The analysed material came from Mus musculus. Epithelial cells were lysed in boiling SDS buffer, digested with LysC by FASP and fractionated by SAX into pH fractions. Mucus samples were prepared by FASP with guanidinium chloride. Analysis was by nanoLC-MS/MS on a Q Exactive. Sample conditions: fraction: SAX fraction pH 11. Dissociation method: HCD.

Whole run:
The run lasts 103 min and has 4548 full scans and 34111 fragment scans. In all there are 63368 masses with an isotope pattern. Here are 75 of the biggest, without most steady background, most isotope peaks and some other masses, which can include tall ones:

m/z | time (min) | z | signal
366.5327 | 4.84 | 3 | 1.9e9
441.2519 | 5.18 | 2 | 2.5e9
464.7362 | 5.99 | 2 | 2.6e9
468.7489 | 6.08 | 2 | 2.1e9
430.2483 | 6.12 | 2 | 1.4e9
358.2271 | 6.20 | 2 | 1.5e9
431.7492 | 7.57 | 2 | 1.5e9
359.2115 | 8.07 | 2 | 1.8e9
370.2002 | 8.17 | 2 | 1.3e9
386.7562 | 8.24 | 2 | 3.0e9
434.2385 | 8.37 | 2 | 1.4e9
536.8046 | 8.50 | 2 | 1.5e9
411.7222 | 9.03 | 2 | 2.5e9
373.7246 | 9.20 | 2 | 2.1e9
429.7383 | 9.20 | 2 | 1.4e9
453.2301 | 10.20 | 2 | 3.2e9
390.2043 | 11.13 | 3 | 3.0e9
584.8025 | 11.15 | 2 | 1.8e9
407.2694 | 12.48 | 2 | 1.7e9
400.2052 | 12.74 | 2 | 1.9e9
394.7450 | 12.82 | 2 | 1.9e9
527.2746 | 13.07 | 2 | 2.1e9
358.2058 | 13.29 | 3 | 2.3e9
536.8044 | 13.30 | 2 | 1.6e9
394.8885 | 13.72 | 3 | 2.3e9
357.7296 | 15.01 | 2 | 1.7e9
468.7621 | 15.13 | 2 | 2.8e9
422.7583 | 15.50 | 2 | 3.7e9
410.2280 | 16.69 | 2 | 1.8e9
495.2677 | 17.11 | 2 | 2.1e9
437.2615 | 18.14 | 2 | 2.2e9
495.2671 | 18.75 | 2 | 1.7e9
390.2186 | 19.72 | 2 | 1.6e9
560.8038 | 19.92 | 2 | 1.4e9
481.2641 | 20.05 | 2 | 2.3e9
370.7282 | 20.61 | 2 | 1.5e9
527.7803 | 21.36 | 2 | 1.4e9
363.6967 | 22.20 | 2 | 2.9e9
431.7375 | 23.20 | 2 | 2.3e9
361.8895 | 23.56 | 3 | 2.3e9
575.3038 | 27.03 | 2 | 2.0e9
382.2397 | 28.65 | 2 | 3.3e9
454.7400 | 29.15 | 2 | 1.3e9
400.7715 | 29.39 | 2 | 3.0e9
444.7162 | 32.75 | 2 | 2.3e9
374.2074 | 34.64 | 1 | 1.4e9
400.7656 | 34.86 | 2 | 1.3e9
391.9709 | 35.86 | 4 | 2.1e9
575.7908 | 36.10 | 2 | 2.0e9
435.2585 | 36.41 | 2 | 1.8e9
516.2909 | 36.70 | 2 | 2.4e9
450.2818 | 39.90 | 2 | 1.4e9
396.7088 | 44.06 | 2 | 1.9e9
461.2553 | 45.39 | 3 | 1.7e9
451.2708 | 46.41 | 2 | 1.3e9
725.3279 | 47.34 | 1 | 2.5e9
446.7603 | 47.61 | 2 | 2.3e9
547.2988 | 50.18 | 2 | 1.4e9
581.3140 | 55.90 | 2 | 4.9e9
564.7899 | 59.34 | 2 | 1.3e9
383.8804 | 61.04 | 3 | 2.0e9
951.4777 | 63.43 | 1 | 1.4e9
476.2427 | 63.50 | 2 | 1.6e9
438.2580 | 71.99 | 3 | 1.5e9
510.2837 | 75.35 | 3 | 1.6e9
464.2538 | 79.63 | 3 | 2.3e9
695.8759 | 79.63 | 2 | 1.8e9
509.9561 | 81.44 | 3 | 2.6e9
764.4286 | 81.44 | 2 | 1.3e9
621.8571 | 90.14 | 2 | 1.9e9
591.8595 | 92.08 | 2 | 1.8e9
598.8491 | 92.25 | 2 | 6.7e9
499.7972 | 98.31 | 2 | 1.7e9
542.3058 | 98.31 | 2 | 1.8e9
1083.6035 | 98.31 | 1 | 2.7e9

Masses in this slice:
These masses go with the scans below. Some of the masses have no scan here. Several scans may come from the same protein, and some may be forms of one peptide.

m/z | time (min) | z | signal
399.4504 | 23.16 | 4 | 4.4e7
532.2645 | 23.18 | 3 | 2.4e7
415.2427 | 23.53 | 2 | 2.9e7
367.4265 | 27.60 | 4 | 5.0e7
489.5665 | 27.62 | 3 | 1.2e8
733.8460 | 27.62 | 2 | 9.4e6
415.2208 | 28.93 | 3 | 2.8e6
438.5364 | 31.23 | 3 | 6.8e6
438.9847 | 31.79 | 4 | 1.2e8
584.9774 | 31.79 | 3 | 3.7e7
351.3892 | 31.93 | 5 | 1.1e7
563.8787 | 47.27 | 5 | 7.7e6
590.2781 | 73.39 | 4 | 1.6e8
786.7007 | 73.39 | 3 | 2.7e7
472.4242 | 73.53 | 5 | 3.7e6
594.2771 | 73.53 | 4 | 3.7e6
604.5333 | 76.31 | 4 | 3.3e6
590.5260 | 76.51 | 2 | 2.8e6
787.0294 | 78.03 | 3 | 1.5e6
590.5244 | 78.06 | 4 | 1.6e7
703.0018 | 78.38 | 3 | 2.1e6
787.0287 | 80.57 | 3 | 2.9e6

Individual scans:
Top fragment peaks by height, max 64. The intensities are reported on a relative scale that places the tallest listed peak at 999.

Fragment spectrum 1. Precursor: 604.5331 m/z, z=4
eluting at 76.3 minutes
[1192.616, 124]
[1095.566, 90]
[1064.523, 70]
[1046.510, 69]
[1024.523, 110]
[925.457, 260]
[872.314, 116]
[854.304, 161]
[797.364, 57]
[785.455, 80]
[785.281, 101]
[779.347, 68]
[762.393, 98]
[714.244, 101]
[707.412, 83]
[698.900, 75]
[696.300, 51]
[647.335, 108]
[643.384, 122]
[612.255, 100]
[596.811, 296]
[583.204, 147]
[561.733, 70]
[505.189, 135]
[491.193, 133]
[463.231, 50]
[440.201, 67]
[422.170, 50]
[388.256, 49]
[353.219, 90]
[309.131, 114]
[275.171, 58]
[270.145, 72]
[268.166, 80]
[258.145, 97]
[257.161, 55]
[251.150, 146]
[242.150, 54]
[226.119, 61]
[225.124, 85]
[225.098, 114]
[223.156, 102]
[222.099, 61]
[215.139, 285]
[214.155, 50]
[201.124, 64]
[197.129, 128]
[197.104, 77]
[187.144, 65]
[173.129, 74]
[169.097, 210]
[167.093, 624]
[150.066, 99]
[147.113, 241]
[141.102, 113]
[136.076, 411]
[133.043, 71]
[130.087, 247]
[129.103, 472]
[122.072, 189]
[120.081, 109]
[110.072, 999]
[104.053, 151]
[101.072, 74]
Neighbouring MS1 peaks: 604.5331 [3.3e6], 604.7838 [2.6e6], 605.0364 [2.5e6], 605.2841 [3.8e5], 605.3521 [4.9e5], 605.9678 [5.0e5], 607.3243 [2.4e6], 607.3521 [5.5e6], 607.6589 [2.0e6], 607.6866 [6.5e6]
Annotated peaks:
147.113: y1
422.170: y3
762.393: y6
925.457: y7
463.231: y7 2+
1024.523: y8
1095.566: y9
1192.616: y10
596.811: y10 2+
647.335: y11 2+
309.131: b2
583.204: b4
714.244: b5
785.281: b6
872.314: b7
505.189: b8 2+
561.733: b9 2+
612.255: b10 2+
696.300: b12 2+
129.103: y1-H2O
130.087: y1-NH3
854.304: b7-H2O
167.093: a1
141.102: PA-CO internal
169.097: PA internal
187.144: LT-CO internal
197.104: SH-CO internal
197.129: LT-H2O internal
215.139: LT internal
223.156: HL-CO internal
225.098: SH internal
251.150: HL internal
268.166: PAV internal
270.145: TPA internal
104.053: Imm-M
110.072: Imm-H
133.043: Imm-C(cam)
136.076: Imm-Y
Proposed sequence: (cam)-HNNC(cam)MASHLTPAVYARLC(cam)DK, probability 0.45; else H(cam)NNC(cam)MASHLTPAVYARLC(cam)DK, probability 0.25
The doubt is over which residue is modified.
From: Creatine kinase U-type, mitochondrial (Ckmt1, P30275), if the peptide is right

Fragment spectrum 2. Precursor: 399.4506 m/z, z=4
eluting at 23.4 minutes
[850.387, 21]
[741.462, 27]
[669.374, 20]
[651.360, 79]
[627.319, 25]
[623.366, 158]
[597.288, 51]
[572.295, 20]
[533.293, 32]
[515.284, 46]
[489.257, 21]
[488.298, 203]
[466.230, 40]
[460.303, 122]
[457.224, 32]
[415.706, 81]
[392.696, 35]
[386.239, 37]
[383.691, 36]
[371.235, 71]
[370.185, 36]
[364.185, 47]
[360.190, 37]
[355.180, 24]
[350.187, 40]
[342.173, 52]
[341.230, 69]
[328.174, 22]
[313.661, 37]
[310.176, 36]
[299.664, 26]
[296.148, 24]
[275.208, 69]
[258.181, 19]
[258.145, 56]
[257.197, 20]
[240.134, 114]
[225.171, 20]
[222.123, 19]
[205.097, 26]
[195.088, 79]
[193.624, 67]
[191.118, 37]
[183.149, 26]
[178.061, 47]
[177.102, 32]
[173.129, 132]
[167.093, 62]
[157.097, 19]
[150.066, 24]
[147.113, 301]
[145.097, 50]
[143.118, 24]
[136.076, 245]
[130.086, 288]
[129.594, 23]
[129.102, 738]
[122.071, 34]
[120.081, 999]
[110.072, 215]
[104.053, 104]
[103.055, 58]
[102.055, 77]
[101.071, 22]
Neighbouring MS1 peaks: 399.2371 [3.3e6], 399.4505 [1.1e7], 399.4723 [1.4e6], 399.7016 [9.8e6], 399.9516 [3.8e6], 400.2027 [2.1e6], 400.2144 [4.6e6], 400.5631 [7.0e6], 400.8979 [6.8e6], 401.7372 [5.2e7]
Annotated peaks:
147.113: y1
275.208: y2
533.293: y4
627.319: y10 2+
205.097: b2
415.706: b7 2+
466.230: b8 2+
129.102: y1-H2O
130.086: y1-NH3
257.197: y2-H2O
258.181: y2-NH3
129.594: y2-NH3 2+
386.239: y3-H2O
193.624: y3-H2O 2+
515.284: y4-H2O
258.145: y4-H2O 2+
457.224: b8-H2O 2+
177.102: a2
167.093: GH-CO internal
195.088: GH internal
489.257: GRFQ internal
101.071: Imm-Q
102.055: Imm-E
104.053: Imm-M
110.072: Imm-H
120.081: Imm-F
Proposed sequence: FGHGRFQTMEEKK, probability 0.99
From: Large ribosomal subunit protein uL3 (Rpl3, P27659)

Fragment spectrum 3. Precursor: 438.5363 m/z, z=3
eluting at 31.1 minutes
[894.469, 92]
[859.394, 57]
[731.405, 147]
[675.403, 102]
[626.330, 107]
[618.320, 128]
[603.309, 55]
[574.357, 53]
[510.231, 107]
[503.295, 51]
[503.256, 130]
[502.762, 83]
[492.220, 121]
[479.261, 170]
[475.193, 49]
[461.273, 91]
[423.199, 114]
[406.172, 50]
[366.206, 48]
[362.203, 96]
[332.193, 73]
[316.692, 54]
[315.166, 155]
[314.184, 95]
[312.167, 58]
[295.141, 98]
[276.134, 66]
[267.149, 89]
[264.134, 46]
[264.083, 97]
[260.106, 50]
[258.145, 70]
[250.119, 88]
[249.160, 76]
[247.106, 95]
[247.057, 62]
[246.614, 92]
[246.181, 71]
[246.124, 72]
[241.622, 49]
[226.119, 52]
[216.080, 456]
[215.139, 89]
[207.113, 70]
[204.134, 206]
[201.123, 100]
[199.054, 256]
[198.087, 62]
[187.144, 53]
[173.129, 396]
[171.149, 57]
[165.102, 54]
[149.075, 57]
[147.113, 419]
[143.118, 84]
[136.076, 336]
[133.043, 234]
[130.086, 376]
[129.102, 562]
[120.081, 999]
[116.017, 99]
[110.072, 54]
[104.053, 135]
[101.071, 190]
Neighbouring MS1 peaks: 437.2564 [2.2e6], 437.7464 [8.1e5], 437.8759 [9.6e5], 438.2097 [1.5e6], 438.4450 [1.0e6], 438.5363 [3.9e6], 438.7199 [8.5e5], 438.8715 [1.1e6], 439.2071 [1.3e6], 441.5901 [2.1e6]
Annotated peaks:
147.113: y1
503.295: y4
618.320: y5
731.405: y6
366.206: y6 2+
894.469: y7
129.102: y1-H2O
130.086: y1-NH3
258.145: y2-H2O
502.762: y8-H2O 2+
503.256: y8-NH3 2+
133.043: a1
264.083: a2
101.071: Imm-Q
104.053: Imm-M
136.076: Imm-Y
Proposed sequence: C(cam)MQYLDRAEK, probability 0.99
From: Vacuolar protein sorting-associated protein 4A (Vps4a, Q8VEJ9)

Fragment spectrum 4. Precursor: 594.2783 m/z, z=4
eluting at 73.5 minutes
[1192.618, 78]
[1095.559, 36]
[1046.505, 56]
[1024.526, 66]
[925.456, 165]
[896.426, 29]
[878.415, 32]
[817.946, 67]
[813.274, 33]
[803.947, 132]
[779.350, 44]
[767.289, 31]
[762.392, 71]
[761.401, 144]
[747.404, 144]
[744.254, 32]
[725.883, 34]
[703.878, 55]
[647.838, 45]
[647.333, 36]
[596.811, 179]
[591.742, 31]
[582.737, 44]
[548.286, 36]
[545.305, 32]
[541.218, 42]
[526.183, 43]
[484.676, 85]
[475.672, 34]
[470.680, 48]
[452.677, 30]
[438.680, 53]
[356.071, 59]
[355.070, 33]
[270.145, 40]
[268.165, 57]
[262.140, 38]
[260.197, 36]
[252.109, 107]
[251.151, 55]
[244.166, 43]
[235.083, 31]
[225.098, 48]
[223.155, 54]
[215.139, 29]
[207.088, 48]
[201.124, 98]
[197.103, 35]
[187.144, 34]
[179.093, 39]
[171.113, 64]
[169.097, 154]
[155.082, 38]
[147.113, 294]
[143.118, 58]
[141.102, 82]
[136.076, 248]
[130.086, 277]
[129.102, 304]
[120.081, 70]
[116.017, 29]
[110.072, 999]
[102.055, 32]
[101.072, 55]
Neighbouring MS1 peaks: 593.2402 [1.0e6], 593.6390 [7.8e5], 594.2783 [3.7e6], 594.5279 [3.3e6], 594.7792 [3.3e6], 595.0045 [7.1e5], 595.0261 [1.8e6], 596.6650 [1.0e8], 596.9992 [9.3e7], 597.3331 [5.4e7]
Annotated peaks:
147.113: y1
262.140: y2
762.392: y6
925.456: y7
1024.526: y8
1095.559: y9
548.286: y9 2+
1192.618: y10
596.811: y10 2+
647.333: y11 2+
703.878: y12 2+
252.109: b2
526.183: b4
744.254: b6
484.676: b8 2+
541.218: b9 2+
591.742: b10 2+
129.102: y1-H2O
130.086: y1-NH3
235.083: b2-NH3
767.289: b7-CH4SO
813.274: b7-H2O
475.672: b8-H2O 2+
582.737: b10-H2O 2+
141.102: PA-CO internal
143.118: AV-CO internal
169.097: PA internal
171.113: AV internal
187.144: LT-CO internal
197.103: SH-CO internal
207.088: SH-H2O internal
215.139: LT internal
223.155: HL-CO internal
225.098: SH internal
251.151: HL internal
268.165: PAV internal
270.145: TPA internal
110.072: Imm-H
136.076: Imm-Y
647.838: y11 2+ isotope
Proposed sequence: HNNC(cam)M(ox)ASHLTPAVYARLC(cam)DK, probability 0.99
From: Creatine kinase U-type, mitochondrial (Ckmt1, P30275)

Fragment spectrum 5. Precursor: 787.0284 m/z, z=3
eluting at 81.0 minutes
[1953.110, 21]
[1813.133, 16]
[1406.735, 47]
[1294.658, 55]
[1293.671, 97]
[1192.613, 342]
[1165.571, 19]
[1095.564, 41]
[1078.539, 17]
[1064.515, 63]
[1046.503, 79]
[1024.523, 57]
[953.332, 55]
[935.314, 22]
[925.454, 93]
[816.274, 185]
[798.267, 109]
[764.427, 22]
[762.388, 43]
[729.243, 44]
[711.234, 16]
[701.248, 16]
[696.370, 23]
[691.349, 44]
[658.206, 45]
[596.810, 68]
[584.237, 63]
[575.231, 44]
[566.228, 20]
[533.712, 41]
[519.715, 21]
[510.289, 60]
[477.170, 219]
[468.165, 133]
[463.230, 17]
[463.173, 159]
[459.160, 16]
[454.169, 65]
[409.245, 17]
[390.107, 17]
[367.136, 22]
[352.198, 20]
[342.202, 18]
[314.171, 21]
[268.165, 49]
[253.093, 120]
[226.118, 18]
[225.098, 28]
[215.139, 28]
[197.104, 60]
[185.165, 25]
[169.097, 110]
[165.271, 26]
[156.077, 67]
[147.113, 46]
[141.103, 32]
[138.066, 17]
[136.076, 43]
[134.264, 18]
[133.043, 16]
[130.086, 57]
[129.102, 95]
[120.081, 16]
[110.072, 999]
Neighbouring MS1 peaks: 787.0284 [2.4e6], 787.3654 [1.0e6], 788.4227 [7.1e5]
Relative to scan 4, this peptide measures about 15.02 Da lighter. Shared peaks include that scan's y1, y6, y7, y8, y9, y10 and y10 2+. Shifted by that mass, divided by the ion's charge: that scan's b6 to 729.243, b8 2+ to 477.170, b9 2+ to 533.712, b10 2+ to 584.237.
Annotated peaks:
147.113: y1
691.349: y5
762.388: y6
925.454: y7
463.230: y7 2+
1024.523: y8
1095.564: y9
1192.613: y10
596.810: y10 2+
1293.671: y11
1406.735: y12
253.093: b2
367.136: b3
658.206: b5
729.243: b6
816.274: b7
953.332: b8
477.170: b8 2+
533.712: b9 2+
584.237: b10 2+
129.102: y1-H2O
130.086: y1-NH3
1078.539: y9-NH3
711.234: b6-H2O
798.267: b7-H2O
468.165: b8-H2O 2+
575.231: b10-H2O 2+
225.098: a2
701.248: a6
141.103: PA-CO internal
169.097: PA internal
215.139: LT internal
268.165: PAV internal
352.198: HLT internal
390.107: N(deam)NC(cam) internal
110.072: Imm-H
133.043: Imm-C(cam)
136.076: Imm-Y
Proposed sequence: HN(deam)NC(cam)MASHLTPAVYARLC(cam)DK, probability 0.98
From: Creatine kinase U-type, mitochondrial (Ckmt1, P30275)

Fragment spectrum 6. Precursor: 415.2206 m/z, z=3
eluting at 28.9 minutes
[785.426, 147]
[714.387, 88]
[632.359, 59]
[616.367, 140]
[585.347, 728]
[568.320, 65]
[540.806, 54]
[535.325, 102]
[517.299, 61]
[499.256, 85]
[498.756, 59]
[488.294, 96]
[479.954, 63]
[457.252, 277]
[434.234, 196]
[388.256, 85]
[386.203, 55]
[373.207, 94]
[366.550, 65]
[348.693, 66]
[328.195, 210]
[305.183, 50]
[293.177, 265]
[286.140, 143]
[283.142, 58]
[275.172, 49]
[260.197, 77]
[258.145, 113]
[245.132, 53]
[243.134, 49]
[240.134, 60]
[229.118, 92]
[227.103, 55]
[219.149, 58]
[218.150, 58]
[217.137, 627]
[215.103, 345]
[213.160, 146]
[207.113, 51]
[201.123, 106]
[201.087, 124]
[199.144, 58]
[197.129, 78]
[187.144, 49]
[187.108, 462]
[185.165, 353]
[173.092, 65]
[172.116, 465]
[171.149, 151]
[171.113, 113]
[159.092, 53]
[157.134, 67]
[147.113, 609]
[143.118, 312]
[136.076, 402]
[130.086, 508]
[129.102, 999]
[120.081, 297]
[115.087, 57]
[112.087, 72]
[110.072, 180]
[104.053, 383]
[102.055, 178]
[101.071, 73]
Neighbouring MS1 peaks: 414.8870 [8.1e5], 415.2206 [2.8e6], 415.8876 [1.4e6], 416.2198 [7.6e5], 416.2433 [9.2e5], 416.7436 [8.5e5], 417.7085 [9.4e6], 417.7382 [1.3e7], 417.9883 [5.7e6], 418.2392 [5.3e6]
Annotated peaks:
147.113: y1
488.294: y4
585.347: y5
293.177: y5 2+
714.387: y6
785.426: y7
245.132: b2
129.102: y1-H2O
130.086: y1-NH3
568.320: y5-NH3
348.693: y6-H2O 2+
434.234: y8-NH3 2+
217.137: a2
283.142: PGQ internal
286.140: DVA internal
101.071: Imm-Q
102.055: Imm-E
104.053: Imm-M
112.087: Imm-R-NH3
Proposed sequence: MIDVAEPGQRK, probability 0.98
From: Pumilio homolog 1 (Pum1, Q80U78)

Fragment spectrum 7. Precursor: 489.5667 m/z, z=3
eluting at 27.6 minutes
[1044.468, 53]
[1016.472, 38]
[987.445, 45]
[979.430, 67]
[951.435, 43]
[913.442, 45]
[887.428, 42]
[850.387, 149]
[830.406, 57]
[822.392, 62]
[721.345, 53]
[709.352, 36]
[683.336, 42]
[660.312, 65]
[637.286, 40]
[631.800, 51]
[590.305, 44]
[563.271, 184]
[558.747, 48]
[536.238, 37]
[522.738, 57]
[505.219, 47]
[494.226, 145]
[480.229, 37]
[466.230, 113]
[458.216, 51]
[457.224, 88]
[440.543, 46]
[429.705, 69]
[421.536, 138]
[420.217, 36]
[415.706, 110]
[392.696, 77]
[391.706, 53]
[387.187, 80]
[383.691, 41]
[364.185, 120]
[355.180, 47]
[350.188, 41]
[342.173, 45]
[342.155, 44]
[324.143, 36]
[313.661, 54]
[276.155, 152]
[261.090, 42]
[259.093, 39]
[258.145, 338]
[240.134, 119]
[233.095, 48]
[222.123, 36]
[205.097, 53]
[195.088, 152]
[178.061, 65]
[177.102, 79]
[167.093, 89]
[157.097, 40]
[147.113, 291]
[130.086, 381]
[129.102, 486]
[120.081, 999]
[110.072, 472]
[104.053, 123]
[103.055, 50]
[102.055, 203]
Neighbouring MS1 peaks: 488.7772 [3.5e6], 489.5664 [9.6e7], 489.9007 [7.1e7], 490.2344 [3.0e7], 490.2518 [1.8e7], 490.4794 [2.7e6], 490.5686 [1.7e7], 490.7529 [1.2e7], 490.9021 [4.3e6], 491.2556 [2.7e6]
Against scan 2, this peptide measures about 128.10 Da lighter. Shared peaks include that scan's b2, b7 2+, b8 2+ and y1. Moved by the same mass, divided by the ion's charge: scan 2's y10 2+ to 563.271 (y9 2+ here).
Annotated peaks:
147.113: y1
276.155: y2
536.238: y4
637.286: y5
563.271: y9 2+
631.800: y10 2+
421.536: y10 3+
660.312: y11 2+
440.543: y11 3+
205.097: b2
342.155: b3
830.406: b7
415.706: b7 2+
466.230: b8 2+
129.102: y1-H2O
130.086: y1-NH3
258.145: y2-H2O
387.187: y3-H2O
324.143: b3-H2O
913.442: b8-H2O
457.224: b8-H2O 2+
177.102: a2
167.093: GH-CO internal
195.088: GH internal
233.095: TM internal
259.093: EE internal
261.090: ME internal
102.055: Imm-E
104.053: Imm-M
110.072: Imm-H
120.081: Imm-F
Proposed sequence: FGHGRFQTMEEK, probability 0.98
From: Large ribosomal subunit protein uL3 (Rpl3, P27659)

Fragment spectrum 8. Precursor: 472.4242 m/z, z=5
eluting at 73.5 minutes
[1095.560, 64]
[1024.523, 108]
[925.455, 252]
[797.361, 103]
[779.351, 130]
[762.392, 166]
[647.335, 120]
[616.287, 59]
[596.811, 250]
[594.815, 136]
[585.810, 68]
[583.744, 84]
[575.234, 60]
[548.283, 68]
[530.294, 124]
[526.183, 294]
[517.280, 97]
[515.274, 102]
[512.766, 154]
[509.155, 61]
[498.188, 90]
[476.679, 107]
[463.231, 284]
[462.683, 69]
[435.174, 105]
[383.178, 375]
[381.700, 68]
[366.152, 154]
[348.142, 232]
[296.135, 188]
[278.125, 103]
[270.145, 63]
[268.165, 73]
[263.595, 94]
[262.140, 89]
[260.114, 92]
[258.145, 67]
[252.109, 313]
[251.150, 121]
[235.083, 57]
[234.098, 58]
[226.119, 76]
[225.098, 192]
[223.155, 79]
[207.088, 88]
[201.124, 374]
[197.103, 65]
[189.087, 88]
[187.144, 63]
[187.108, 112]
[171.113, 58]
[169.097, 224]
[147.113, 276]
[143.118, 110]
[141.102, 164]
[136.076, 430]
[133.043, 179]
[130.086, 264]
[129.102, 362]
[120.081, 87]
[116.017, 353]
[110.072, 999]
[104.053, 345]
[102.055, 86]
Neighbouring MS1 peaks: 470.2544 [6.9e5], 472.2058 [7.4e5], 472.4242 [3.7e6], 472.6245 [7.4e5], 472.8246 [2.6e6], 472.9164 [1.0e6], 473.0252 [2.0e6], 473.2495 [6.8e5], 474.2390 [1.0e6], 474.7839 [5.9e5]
Against scan 5, the neutral mass is about 0.98 Da lighter. The peaks in common include that scan's y1, y6, y7, y7 2+, y8, y9 and y10 2+. Shifted by that mass, divided by the ion's charge: scan 5's b2 to 252.109, b3 to 366.152, b8 2+ to 476.679, b10 2+ to 583.744.
Annotated peaks:
147.113: y1
262.140: y2
762.392: y6
381.700: y6 2+
925.455: y7
463.231: y7 2+
1024.523: y8
512.766: y8 2+
1095.560: y9
548.283: y9 2+
596.811: y10 2+
647.335: y11 2+
515.274: y13 3+
252.109: b2
366.152: b3
526.183: b4
263.595: b4 2+
476.679: b8 2+
583.744: b10 2+
129.102: y1-H2O
130.086: y1-NH3
234.098: b2-H2O
235.083: b2-NH3
348.142: b3-H2O
509.155: b4-NH3
575.234: b10-NH3 2+
498.188: a4
141.102: PA-CO internal
143.118: AV-CO internal
169.097: PA internal
171.113: AV internal
197.103: SH-CO internal
207.088: SH-H2O internal
223.155: HL-CO internal
225.098: SH internal
251.150: HL internal
268.165: PAV internal
270.145: TPA internal
278.125: ASH-H2O internal
296.135: ASH internal
104.053: Imm-M
110.072: Imm-H
133.043: Imm-C(cam)
136.076: Imm-Y
Proposed sequence: HNNC(cam)MASHLTPAVYARLC(cam)DK, probability 0.99
From: Creatine kinase U-type, mitochondrial (Ckmt1, P30275)

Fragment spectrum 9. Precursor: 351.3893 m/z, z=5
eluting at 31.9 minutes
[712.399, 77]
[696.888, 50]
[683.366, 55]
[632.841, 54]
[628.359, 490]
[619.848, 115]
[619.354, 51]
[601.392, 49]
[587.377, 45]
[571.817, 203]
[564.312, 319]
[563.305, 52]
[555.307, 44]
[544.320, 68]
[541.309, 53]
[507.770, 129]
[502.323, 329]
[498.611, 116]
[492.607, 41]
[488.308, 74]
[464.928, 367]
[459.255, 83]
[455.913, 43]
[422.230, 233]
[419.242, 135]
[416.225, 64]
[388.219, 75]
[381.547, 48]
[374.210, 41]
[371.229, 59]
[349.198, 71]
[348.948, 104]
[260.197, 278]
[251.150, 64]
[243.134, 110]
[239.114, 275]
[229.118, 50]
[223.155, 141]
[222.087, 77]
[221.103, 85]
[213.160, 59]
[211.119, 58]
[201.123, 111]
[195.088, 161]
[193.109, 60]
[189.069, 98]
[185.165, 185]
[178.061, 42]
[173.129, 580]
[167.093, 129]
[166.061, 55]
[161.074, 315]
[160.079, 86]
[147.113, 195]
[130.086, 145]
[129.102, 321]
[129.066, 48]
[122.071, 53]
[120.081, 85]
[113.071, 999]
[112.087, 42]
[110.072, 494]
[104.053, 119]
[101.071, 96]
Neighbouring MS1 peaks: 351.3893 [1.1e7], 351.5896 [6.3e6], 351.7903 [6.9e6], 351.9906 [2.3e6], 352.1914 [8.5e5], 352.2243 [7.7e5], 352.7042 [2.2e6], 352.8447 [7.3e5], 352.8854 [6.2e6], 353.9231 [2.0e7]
Annotated peaks:
147.113: y1
388.219: y4
544.320: y5
571.817: y10 2+
381.547: y10 3+
628.359: y11 2+
419.242: y11 3+
696.888: y12 2+
464.928: y12 3+
498.611: y13 3+
129.066: b2
129.102: y1-H2O
130.086: y1-NH3
563.305: y10-NH3 2+
619.354: y11-H2O 2+
619.848: y11-NH3 2+
101.071: a2
104.053: Imm-M
110.072: Imm-H
112.087: Imm-R-NH3
Proposed sequence: AGMTHIVREVDRPGSK, probability 0.99
From: Large ribosomal subunit protein uL3 (Rpl3, P27659)

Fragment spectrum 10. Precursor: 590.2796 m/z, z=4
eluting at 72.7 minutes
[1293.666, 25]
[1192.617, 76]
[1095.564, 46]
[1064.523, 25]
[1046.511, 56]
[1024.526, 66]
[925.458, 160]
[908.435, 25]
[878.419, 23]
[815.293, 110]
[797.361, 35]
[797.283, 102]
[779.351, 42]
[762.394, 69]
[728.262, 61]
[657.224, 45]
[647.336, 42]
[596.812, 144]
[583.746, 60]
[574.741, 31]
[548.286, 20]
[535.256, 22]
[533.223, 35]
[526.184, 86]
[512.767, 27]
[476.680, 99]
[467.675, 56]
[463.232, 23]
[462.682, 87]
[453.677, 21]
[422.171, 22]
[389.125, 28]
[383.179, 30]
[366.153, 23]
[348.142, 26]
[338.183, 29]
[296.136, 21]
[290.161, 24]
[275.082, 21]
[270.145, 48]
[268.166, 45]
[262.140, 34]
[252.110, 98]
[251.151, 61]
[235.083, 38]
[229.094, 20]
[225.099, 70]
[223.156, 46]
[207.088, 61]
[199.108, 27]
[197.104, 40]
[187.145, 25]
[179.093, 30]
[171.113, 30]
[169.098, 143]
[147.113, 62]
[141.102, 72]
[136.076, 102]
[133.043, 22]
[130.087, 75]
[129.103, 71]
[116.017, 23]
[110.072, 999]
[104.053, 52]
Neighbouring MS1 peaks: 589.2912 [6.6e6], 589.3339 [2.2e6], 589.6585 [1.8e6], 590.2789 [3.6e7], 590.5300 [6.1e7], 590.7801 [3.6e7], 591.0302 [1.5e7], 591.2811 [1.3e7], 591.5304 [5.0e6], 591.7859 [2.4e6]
The same neutral mass as scan 8, at another charge. Shared peaks include scan 8's y7, y7 2+, y8, y8 2+, y9, y9 2+, y10 2+ and y11 2+.
Annotated peaks:
147.113: y1
262.140: y2
422.171: y3
535.256: y4
762.394: y6
925.458: y7
463.232: y7 2+
1024.526: y8
512.767: y8 2+
1095.564: y9
548.286: y9 2+
1192.617: y10
596.812: y10 2+
1293.666: y11
647.336: y11 2+
252.110: b2
366.153: b3
526.184: b4
657.224: b5
728.262: b6
815.293: b7
476.680: b8 2+
533.223: b9 2+
583.746: b10 2+
129.103: y1-H2O
130.087: y1-NH3
908.435: y7-NH3
235.083: b2-NH3
348.142: b3-H2O
797.283: b7-H2O
467.675: b8-H2O 2+
574.741: b10-H2O 2+
141.102: PA-CO internal
169.098: PA internal
171.113: AV internal
197.104: SH-CO internal
199.108: TP internal
207.088: SH-H2O internal
223.156: HL-CO internal
225.099: SH internal
229.094: NN internal
251.151: HL internal
268.166: PAV internal
270.145: TPA internal
275.082: NC(cam) internal
296.136: ASH internal
338.183: SHL internal
389.125: NNC(cam) internal
104.053: Imm-M
110.072: Imm-H
133.043: Imm-C(cam)
136.076: Imm-Y
Proposed sequence: HNNC(cam)MASHLTPAVYARLC(cam)DK, probability 0.99
From: Creatine kinase U-type, mitochondrial (Ckmt1, P30275)

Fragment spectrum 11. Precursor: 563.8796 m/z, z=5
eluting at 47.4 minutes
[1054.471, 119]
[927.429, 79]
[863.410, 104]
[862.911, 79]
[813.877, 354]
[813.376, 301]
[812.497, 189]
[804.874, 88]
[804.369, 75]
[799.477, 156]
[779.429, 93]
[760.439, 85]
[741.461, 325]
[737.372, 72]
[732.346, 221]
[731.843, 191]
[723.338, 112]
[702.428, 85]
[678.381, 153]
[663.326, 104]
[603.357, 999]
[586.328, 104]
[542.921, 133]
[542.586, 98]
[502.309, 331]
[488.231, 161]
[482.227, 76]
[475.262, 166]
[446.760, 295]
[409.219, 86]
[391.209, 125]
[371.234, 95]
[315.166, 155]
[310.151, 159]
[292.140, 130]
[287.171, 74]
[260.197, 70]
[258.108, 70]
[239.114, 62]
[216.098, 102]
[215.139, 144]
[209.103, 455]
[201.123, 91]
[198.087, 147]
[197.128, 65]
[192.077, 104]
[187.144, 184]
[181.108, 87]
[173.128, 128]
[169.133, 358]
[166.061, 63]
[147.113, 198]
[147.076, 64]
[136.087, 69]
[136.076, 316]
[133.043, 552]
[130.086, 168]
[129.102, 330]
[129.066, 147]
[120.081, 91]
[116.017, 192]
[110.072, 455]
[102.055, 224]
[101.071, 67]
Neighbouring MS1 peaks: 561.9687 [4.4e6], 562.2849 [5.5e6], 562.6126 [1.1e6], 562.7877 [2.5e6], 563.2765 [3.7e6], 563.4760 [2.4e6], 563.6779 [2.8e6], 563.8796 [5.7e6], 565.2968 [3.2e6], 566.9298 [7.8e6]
Annotated peaks:
147.113: y1
502.309: y5
603.357: y6
702.428: y7
799.477: y8
209.103: b2
310.151: b3
409.219: b4
731.843: b13 2+
488.231: b13 3+
813.376: b14 2+
542.586: b14 3+
862.911: b15 2+
927.429: b16 2+
129.102: y1-H2O
130.086: y1-NH3
201.123: y2-NH3
586.328: y6-NH3
292.140: b3-H2O
391.209: b4-H2O
723.338: b13-NH3 2+
804.369: b14-H2O 2+
181.108: a2
129.066: GA internal
169.133: VP-CO internal
197.128: VP internal
239.114: HT internal
101.071: Imm-Q
102.055: Imm-E
110.072: Imm-H
133.043: Imm-C(cam)
136.076: Imm-Y
542.921: b14 3+ isotope
732.346: b13 2+ isotope
804.874: b14-H2O 2+ isotope
813.877: b14 2+ isotope
863.410: b15 2+ isotope
Proposed sequence: AHTVPAHQDRAYDYVEC(cam)PVTGARAK with an M+3 precursor, probability 0.99
From: Holocytochrome c-type synthase (Hccs, P53702)

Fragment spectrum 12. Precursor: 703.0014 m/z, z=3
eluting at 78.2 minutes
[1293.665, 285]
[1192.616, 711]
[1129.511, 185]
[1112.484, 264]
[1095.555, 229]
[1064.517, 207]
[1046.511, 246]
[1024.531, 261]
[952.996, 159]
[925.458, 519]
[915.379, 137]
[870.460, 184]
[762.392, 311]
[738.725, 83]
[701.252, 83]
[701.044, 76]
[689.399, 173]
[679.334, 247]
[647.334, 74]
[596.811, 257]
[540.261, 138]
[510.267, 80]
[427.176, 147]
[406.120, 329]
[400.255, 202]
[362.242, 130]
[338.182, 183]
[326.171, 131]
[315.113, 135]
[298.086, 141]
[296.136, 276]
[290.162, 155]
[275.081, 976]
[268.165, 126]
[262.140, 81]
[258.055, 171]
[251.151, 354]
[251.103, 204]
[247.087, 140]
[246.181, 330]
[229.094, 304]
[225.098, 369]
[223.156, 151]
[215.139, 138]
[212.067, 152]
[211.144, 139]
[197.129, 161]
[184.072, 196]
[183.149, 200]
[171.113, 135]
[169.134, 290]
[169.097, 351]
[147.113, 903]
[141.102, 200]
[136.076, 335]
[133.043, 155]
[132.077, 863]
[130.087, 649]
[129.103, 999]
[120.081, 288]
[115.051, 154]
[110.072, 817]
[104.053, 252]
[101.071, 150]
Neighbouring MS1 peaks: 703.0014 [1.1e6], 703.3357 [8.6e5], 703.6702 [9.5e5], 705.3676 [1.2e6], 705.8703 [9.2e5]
Compared with scan 8, this peptide measures about 251.10 Da lighter. Shared peaks include scan 8's y1, y2, y6, y7, y8, y9, y10 2+ and y11 2+. Moved by the same mass: that scan's b4 to 275.081 (b2 here).
Annotated peaks:
147.113: y1
262.140: y2
762.392: y6
925.458: y7
1024.531: y8
1095.555: y9
1192.616: y10
596.811: y10 2+
1293.665: y11
647.334: y11 2+
275.081: b2
406.120: b3
701.252: b6
915.379: b8
129.103: y1-H2O
130.087: y1-NH3
258.055: b2-NH3
247.087: a2
141.102: PA-CO internal
169.097: PA internal
171.113: AV internal
197.129: LT-H2O internal
215.139: LT internal
223.156: HL-CO internal
225.098: SH internal
251.151: HL internal
268.165: PAV internal
296.136: ASH internal
338.182: SHL internal
427.176: MASH internal
104.053: Imm-M
110.072: Imm-H
133.043: Imm-C(cam)
136.076: Imm-Y
Proposed sequence: NC(cam)MASHLTPAVYARLC(cam)DK, probability 0.99
From: Creatine kinase U-type, mitochondrial (Ckmt1, P30275)

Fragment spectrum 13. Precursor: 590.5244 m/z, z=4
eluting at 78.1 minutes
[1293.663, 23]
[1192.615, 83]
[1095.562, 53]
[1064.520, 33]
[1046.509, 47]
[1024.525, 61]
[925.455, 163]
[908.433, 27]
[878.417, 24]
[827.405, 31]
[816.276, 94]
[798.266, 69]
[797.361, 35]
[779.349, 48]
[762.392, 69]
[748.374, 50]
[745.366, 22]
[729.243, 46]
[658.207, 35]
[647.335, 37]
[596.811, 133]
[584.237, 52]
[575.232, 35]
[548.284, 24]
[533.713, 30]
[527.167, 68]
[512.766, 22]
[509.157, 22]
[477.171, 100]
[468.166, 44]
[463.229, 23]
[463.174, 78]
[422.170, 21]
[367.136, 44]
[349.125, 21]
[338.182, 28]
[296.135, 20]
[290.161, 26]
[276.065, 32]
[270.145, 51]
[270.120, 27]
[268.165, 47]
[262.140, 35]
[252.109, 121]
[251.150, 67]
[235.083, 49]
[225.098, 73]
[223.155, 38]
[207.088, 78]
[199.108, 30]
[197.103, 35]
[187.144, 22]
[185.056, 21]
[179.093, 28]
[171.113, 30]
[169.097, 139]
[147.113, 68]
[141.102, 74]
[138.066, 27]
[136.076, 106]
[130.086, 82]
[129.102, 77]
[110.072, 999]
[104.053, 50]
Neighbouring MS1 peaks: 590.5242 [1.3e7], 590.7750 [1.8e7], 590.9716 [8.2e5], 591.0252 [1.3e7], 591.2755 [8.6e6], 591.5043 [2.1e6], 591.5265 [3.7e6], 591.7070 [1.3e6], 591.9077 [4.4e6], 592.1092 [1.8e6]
The same neutral mass as scan 5, at another charge, but 3 min earlier. A modification may sit on another residue here, which would move the fragments between the two sites. Recurring here: scan 5's y6, y7, y7 2+, y8, y9, y10, y10 2+ and y11.
Annotated peaks:
147.113: y1
262.140: y2
422.170: y3
762.392: y6
925.455: y7
463.229: y7 2+
1024.525: y8
512.766: y8 2+
1095.562: y9
548.284: y9 2+
1192.615: y10
596.811: y10 2+
1293.663: y11
647.335: y11 2+
252.109: b2
367.136: b3
527.167: b4
658.207: b5
729.243: b6
816.276: b7
477.171: b8 2+
533.713: b9 2+
584.237: b10 2+
129.102: y1-H2O
130.086: y1-NH3
745.366: y6-NH3
908.433: y7-NH3
235.083: b2-NH3
349.125: b3-H2O
509.157: b4-H2O
798.266: b7-H2O
468.166: b8-H2O 2+
575.232: b10-H2O 2+
141.102: PA-CO internal
169.097: PA internal
171.113: AV internal
197.103: SH-CO internal
199.108: TP internal
207.088: SH-H2O internal
223.155: HL-CO internal
225.098: SH internal
251.150: HL internal
268.165: PAV internal
270.145: TPA internal
276.065: N(deam)C(cam) internal
296.135: ASH internal
338.182: SHL internal
104.053: Imm-M
110.072: Imm-H
136.076: Imm-Y
Proposed sequence: HNN(deam)C(cam)MASHLTPAVYARLC(cam)DK, probability 0.99
From: Creatine kinase U-type, mitochondrial (Ckmt1, P30275)

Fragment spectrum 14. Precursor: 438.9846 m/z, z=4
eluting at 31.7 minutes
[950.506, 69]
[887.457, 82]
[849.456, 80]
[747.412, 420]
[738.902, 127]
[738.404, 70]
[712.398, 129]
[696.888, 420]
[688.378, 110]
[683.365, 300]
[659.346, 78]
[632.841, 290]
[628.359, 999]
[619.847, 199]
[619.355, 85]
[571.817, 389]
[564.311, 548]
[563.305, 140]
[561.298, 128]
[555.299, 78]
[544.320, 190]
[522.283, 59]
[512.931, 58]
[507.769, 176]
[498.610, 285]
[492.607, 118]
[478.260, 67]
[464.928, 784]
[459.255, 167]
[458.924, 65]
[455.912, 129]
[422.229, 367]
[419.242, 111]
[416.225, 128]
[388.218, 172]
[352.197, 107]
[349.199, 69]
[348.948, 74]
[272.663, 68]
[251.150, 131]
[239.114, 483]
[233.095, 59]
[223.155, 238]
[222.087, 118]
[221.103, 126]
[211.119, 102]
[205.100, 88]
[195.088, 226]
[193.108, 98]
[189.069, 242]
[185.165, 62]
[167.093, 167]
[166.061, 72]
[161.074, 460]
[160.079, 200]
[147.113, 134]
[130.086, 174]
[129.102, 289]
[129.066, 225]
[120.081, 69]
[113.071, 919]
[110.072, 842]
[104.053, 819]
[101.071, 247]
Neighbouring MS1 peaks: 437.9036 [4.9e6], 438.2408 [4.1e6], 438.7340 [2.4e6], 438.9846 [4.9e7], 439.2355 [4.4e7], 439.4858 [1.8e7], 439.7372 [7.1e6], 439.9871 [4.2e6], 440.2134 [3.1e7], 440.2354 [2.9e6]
Same neutral mass as scan 9, in a different charge state and at about the same time. Shared peaks include that scan's y4, y5, y10 2+, y11 2+, y11 3+, y12 2+, y12 3+ and y13 3+.
Annotated peaks:
147.113: y1
388.218: y4
544.320: y5
272.663: y5 2+
659.346: y6
887.457: y8
522.283: y9 2+
571.817: y10 2+
628.359: y11 2+
419.242: y11 3+
696.888: y12 2+
464.928: y12 3+
747.412: y13 2+
498.610: y13 3+
561.298: y15 3+
129.066: b2
129.102: y1-H2O
130.086: y1-NH3
563.305: y10-NH3 2+
619.355: y11-H2O 2+
619.847: y11-NH3 2+
688.378: y12-NH3 2+
738.404: y13-H2O 2+
738.902: y13-NH3 2+
101.071: a2
161.074: GM-CO internal
189.069: GM internal
205.100: MT-CO internal
211.119: TH-CO internal
221.103: TH-H2O internal
223.155: HI-CO internal
233.095: MT internal
239.114: TH internal
251.150: HI internal
352.197: THI internal
104.053: Imm-M
110.072: Imm-H
Proposed sequence: AGMTHIVREVDRPGSK, probability 0.99
From: Large ribosomal subunit protein uL3 (Rpl3, P27659)

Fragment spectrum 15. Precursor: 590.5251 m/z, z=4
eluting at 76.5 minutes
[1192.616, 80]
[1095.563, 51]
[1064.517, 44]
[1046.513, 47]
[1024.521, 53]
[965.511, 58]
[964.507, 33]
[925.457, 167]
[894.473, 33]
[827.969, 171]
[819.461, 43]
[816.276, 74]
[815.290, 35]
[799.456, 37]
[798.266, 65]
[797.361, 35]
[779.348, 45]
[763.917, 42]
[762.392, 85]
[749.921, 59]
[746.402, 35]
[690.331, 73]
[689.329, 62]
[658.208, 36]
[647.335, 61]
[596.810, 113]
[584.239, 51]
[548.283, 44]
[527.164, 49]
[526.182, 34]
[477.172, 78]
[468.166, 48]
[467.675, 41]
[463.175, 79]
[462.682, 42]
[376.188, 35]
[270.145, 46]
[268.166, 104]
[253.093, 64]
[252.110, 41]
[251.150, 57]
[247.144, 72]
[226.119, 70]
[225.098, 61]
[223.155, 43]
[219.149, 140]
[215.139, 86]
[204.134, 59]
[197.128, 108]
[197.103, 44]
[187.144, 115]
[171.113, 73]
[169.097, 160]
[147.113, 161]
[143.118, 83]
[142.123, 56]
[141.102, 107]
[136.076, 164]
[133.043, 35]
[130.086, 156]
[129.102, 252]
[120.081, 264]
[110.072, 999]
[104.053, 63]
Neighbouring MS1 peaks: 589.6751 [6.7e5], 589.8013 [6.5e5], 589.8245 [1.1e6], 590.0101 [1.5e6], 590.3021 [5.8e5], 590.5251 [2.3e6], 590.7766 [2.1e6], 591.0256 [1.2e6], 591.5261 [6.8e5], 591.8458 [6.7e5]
Same precursor as scan 13, but 2 min earlier. A modification may sit on another residue here, which would move the fragments between the two sites. Recurring here: that scan's y6, y7, y8, y9, y9 2+, y10, y10 2+ and y11 2+.
Annotated peaks:
147.113: y1
762.392: y6
925.457: y7
1024.521: y8
1095.563: y9
548.283: y9 2+
1192.616: y10
596.810: y10 2+
647.335: y11 2+
253.093: b2
527.164: b4
658.208: b5
816.276: b7
477.172: b8 2+
584.239: b10 2+
129.102: y1-H2O
130.086: y1-NH3
798.266: b7-H2O
468.166: b8-H2O 2+
225.098: a2
141.102: PA-CO internal
143.118: AV-CO internal
169.097: PA internal
171.113: AV internal
187.144: LT-CO internal
197.128: LT-H2O internal
215.139: LT internal
223.155: HL-CO internal
251.150: HL internal
268.166: PAV internal
270.145: TPA internal
104.053: Imm-M
110.072: Imm-H
133.043: Imm-C(cam)
136.076: Imm-Y
Proposed sequence: HN(deam)NC(cam)MASHLTPAVYARLC(cam)DK, probability 0.60; else HNN(deam)C(cam)MASHLTPAVYARLC(cam)DK, probability 0.40
The doubt is over which residue is modified.
From: Creatine kinase U-type, mitochondrial (Ckmt1, P30275)

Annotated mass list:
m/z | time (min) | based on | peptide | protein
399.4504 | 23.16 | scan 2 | FGHGRFQTMEEKK | Rpl3
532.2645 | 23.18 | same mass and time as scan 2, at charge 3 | FGHGRFQTMEEKK | Rpl3
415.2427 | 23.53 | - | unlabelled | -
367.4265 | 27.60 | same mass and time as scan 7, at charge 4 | FGHGRFQTMEEK | Rpl3
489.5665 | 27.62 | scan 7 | FGHGRFQTMEEK | Rpl3
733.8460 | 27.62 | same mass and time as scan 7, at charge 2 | FGHGRFQTMEEK | Rpl3
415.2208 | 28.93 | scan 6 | MIDVAEPGQRK | Pum1
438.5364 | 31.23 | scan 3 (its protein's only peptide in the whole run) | C(cam)MQYLDRAEK | Vps4a (rests on one peptide)
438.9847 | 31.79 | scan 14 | AGMTHIVREVDRPGSK | Rpl3
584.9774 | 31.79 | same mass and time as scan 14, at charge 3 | AGMTHIVREVDRPGSK | Rpl3
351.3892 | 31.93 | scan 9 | AGMTHIVREVDRPGSK | Rpl3
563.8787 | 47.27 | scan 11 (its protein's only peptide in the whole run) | AHTVPAHQDRAYDYVEC(cam)PVTGARAK with an M+3 precursor | Hccs (rests on one peptide)
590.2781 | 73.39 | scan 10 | HNNC(cam)MASHLTPAVYARLC(cam)DK | Ckmt1
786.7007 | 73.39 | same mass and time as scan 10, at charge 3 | HNNC(cam)MASHLTPAVYARLC(cam)DK | Ckmt1
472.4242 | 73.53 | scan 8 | HNNC(cam)MASHLTPAVYARLC(cam)DK | Ckmt1
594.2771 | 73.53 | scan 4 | HNNC(cam)M(ox)ASHLTPAVYARLC(cam)DK | Ckmt1
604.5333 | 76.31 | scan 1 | (cam)-HNNC(cam)MASHLTPAVYARLC(cam)DK (only a guess) | Ckmt1, if the peptide is right
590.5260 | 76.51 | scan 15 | HN(deam)NC(cam)MASHLTPAVYARLC(cam)DK (site uncertain) | Ckmt1
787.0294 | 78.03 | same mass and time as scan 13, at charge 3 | HNN(deam)C(cam)MASHLTPAVYARLC(cam)DK | Ckmt1
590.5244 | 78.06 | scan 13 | HNN(deam)C(cam)MASHLTPAVYARLC(cam)DK | Ckmt1
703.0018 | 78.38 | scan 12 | NC(cam)MASHLTPAVYARLC(cam)DK | Ckmt1
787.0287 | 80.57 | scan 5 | HN(deam)NC(cam)MASHLTPAVYARLC(cam)DK | Ckmt1

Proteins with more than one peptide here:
- Scans 2, 7, 9 and 14: 3 peptides of Large ribosomal subunit protein uL3 (Rpl3, P27659). These scans cover residues 51-66 and 374-386 of its 403 residues.
- Scans 4, 5, 8, 10, 12, 13 and 15: 2 peptides of Creatine kinase U-type, mitochondrial (Ckmt1, P30275). These scans cover residues 60-79 of its 418 residues. Scan 1 may belong here too.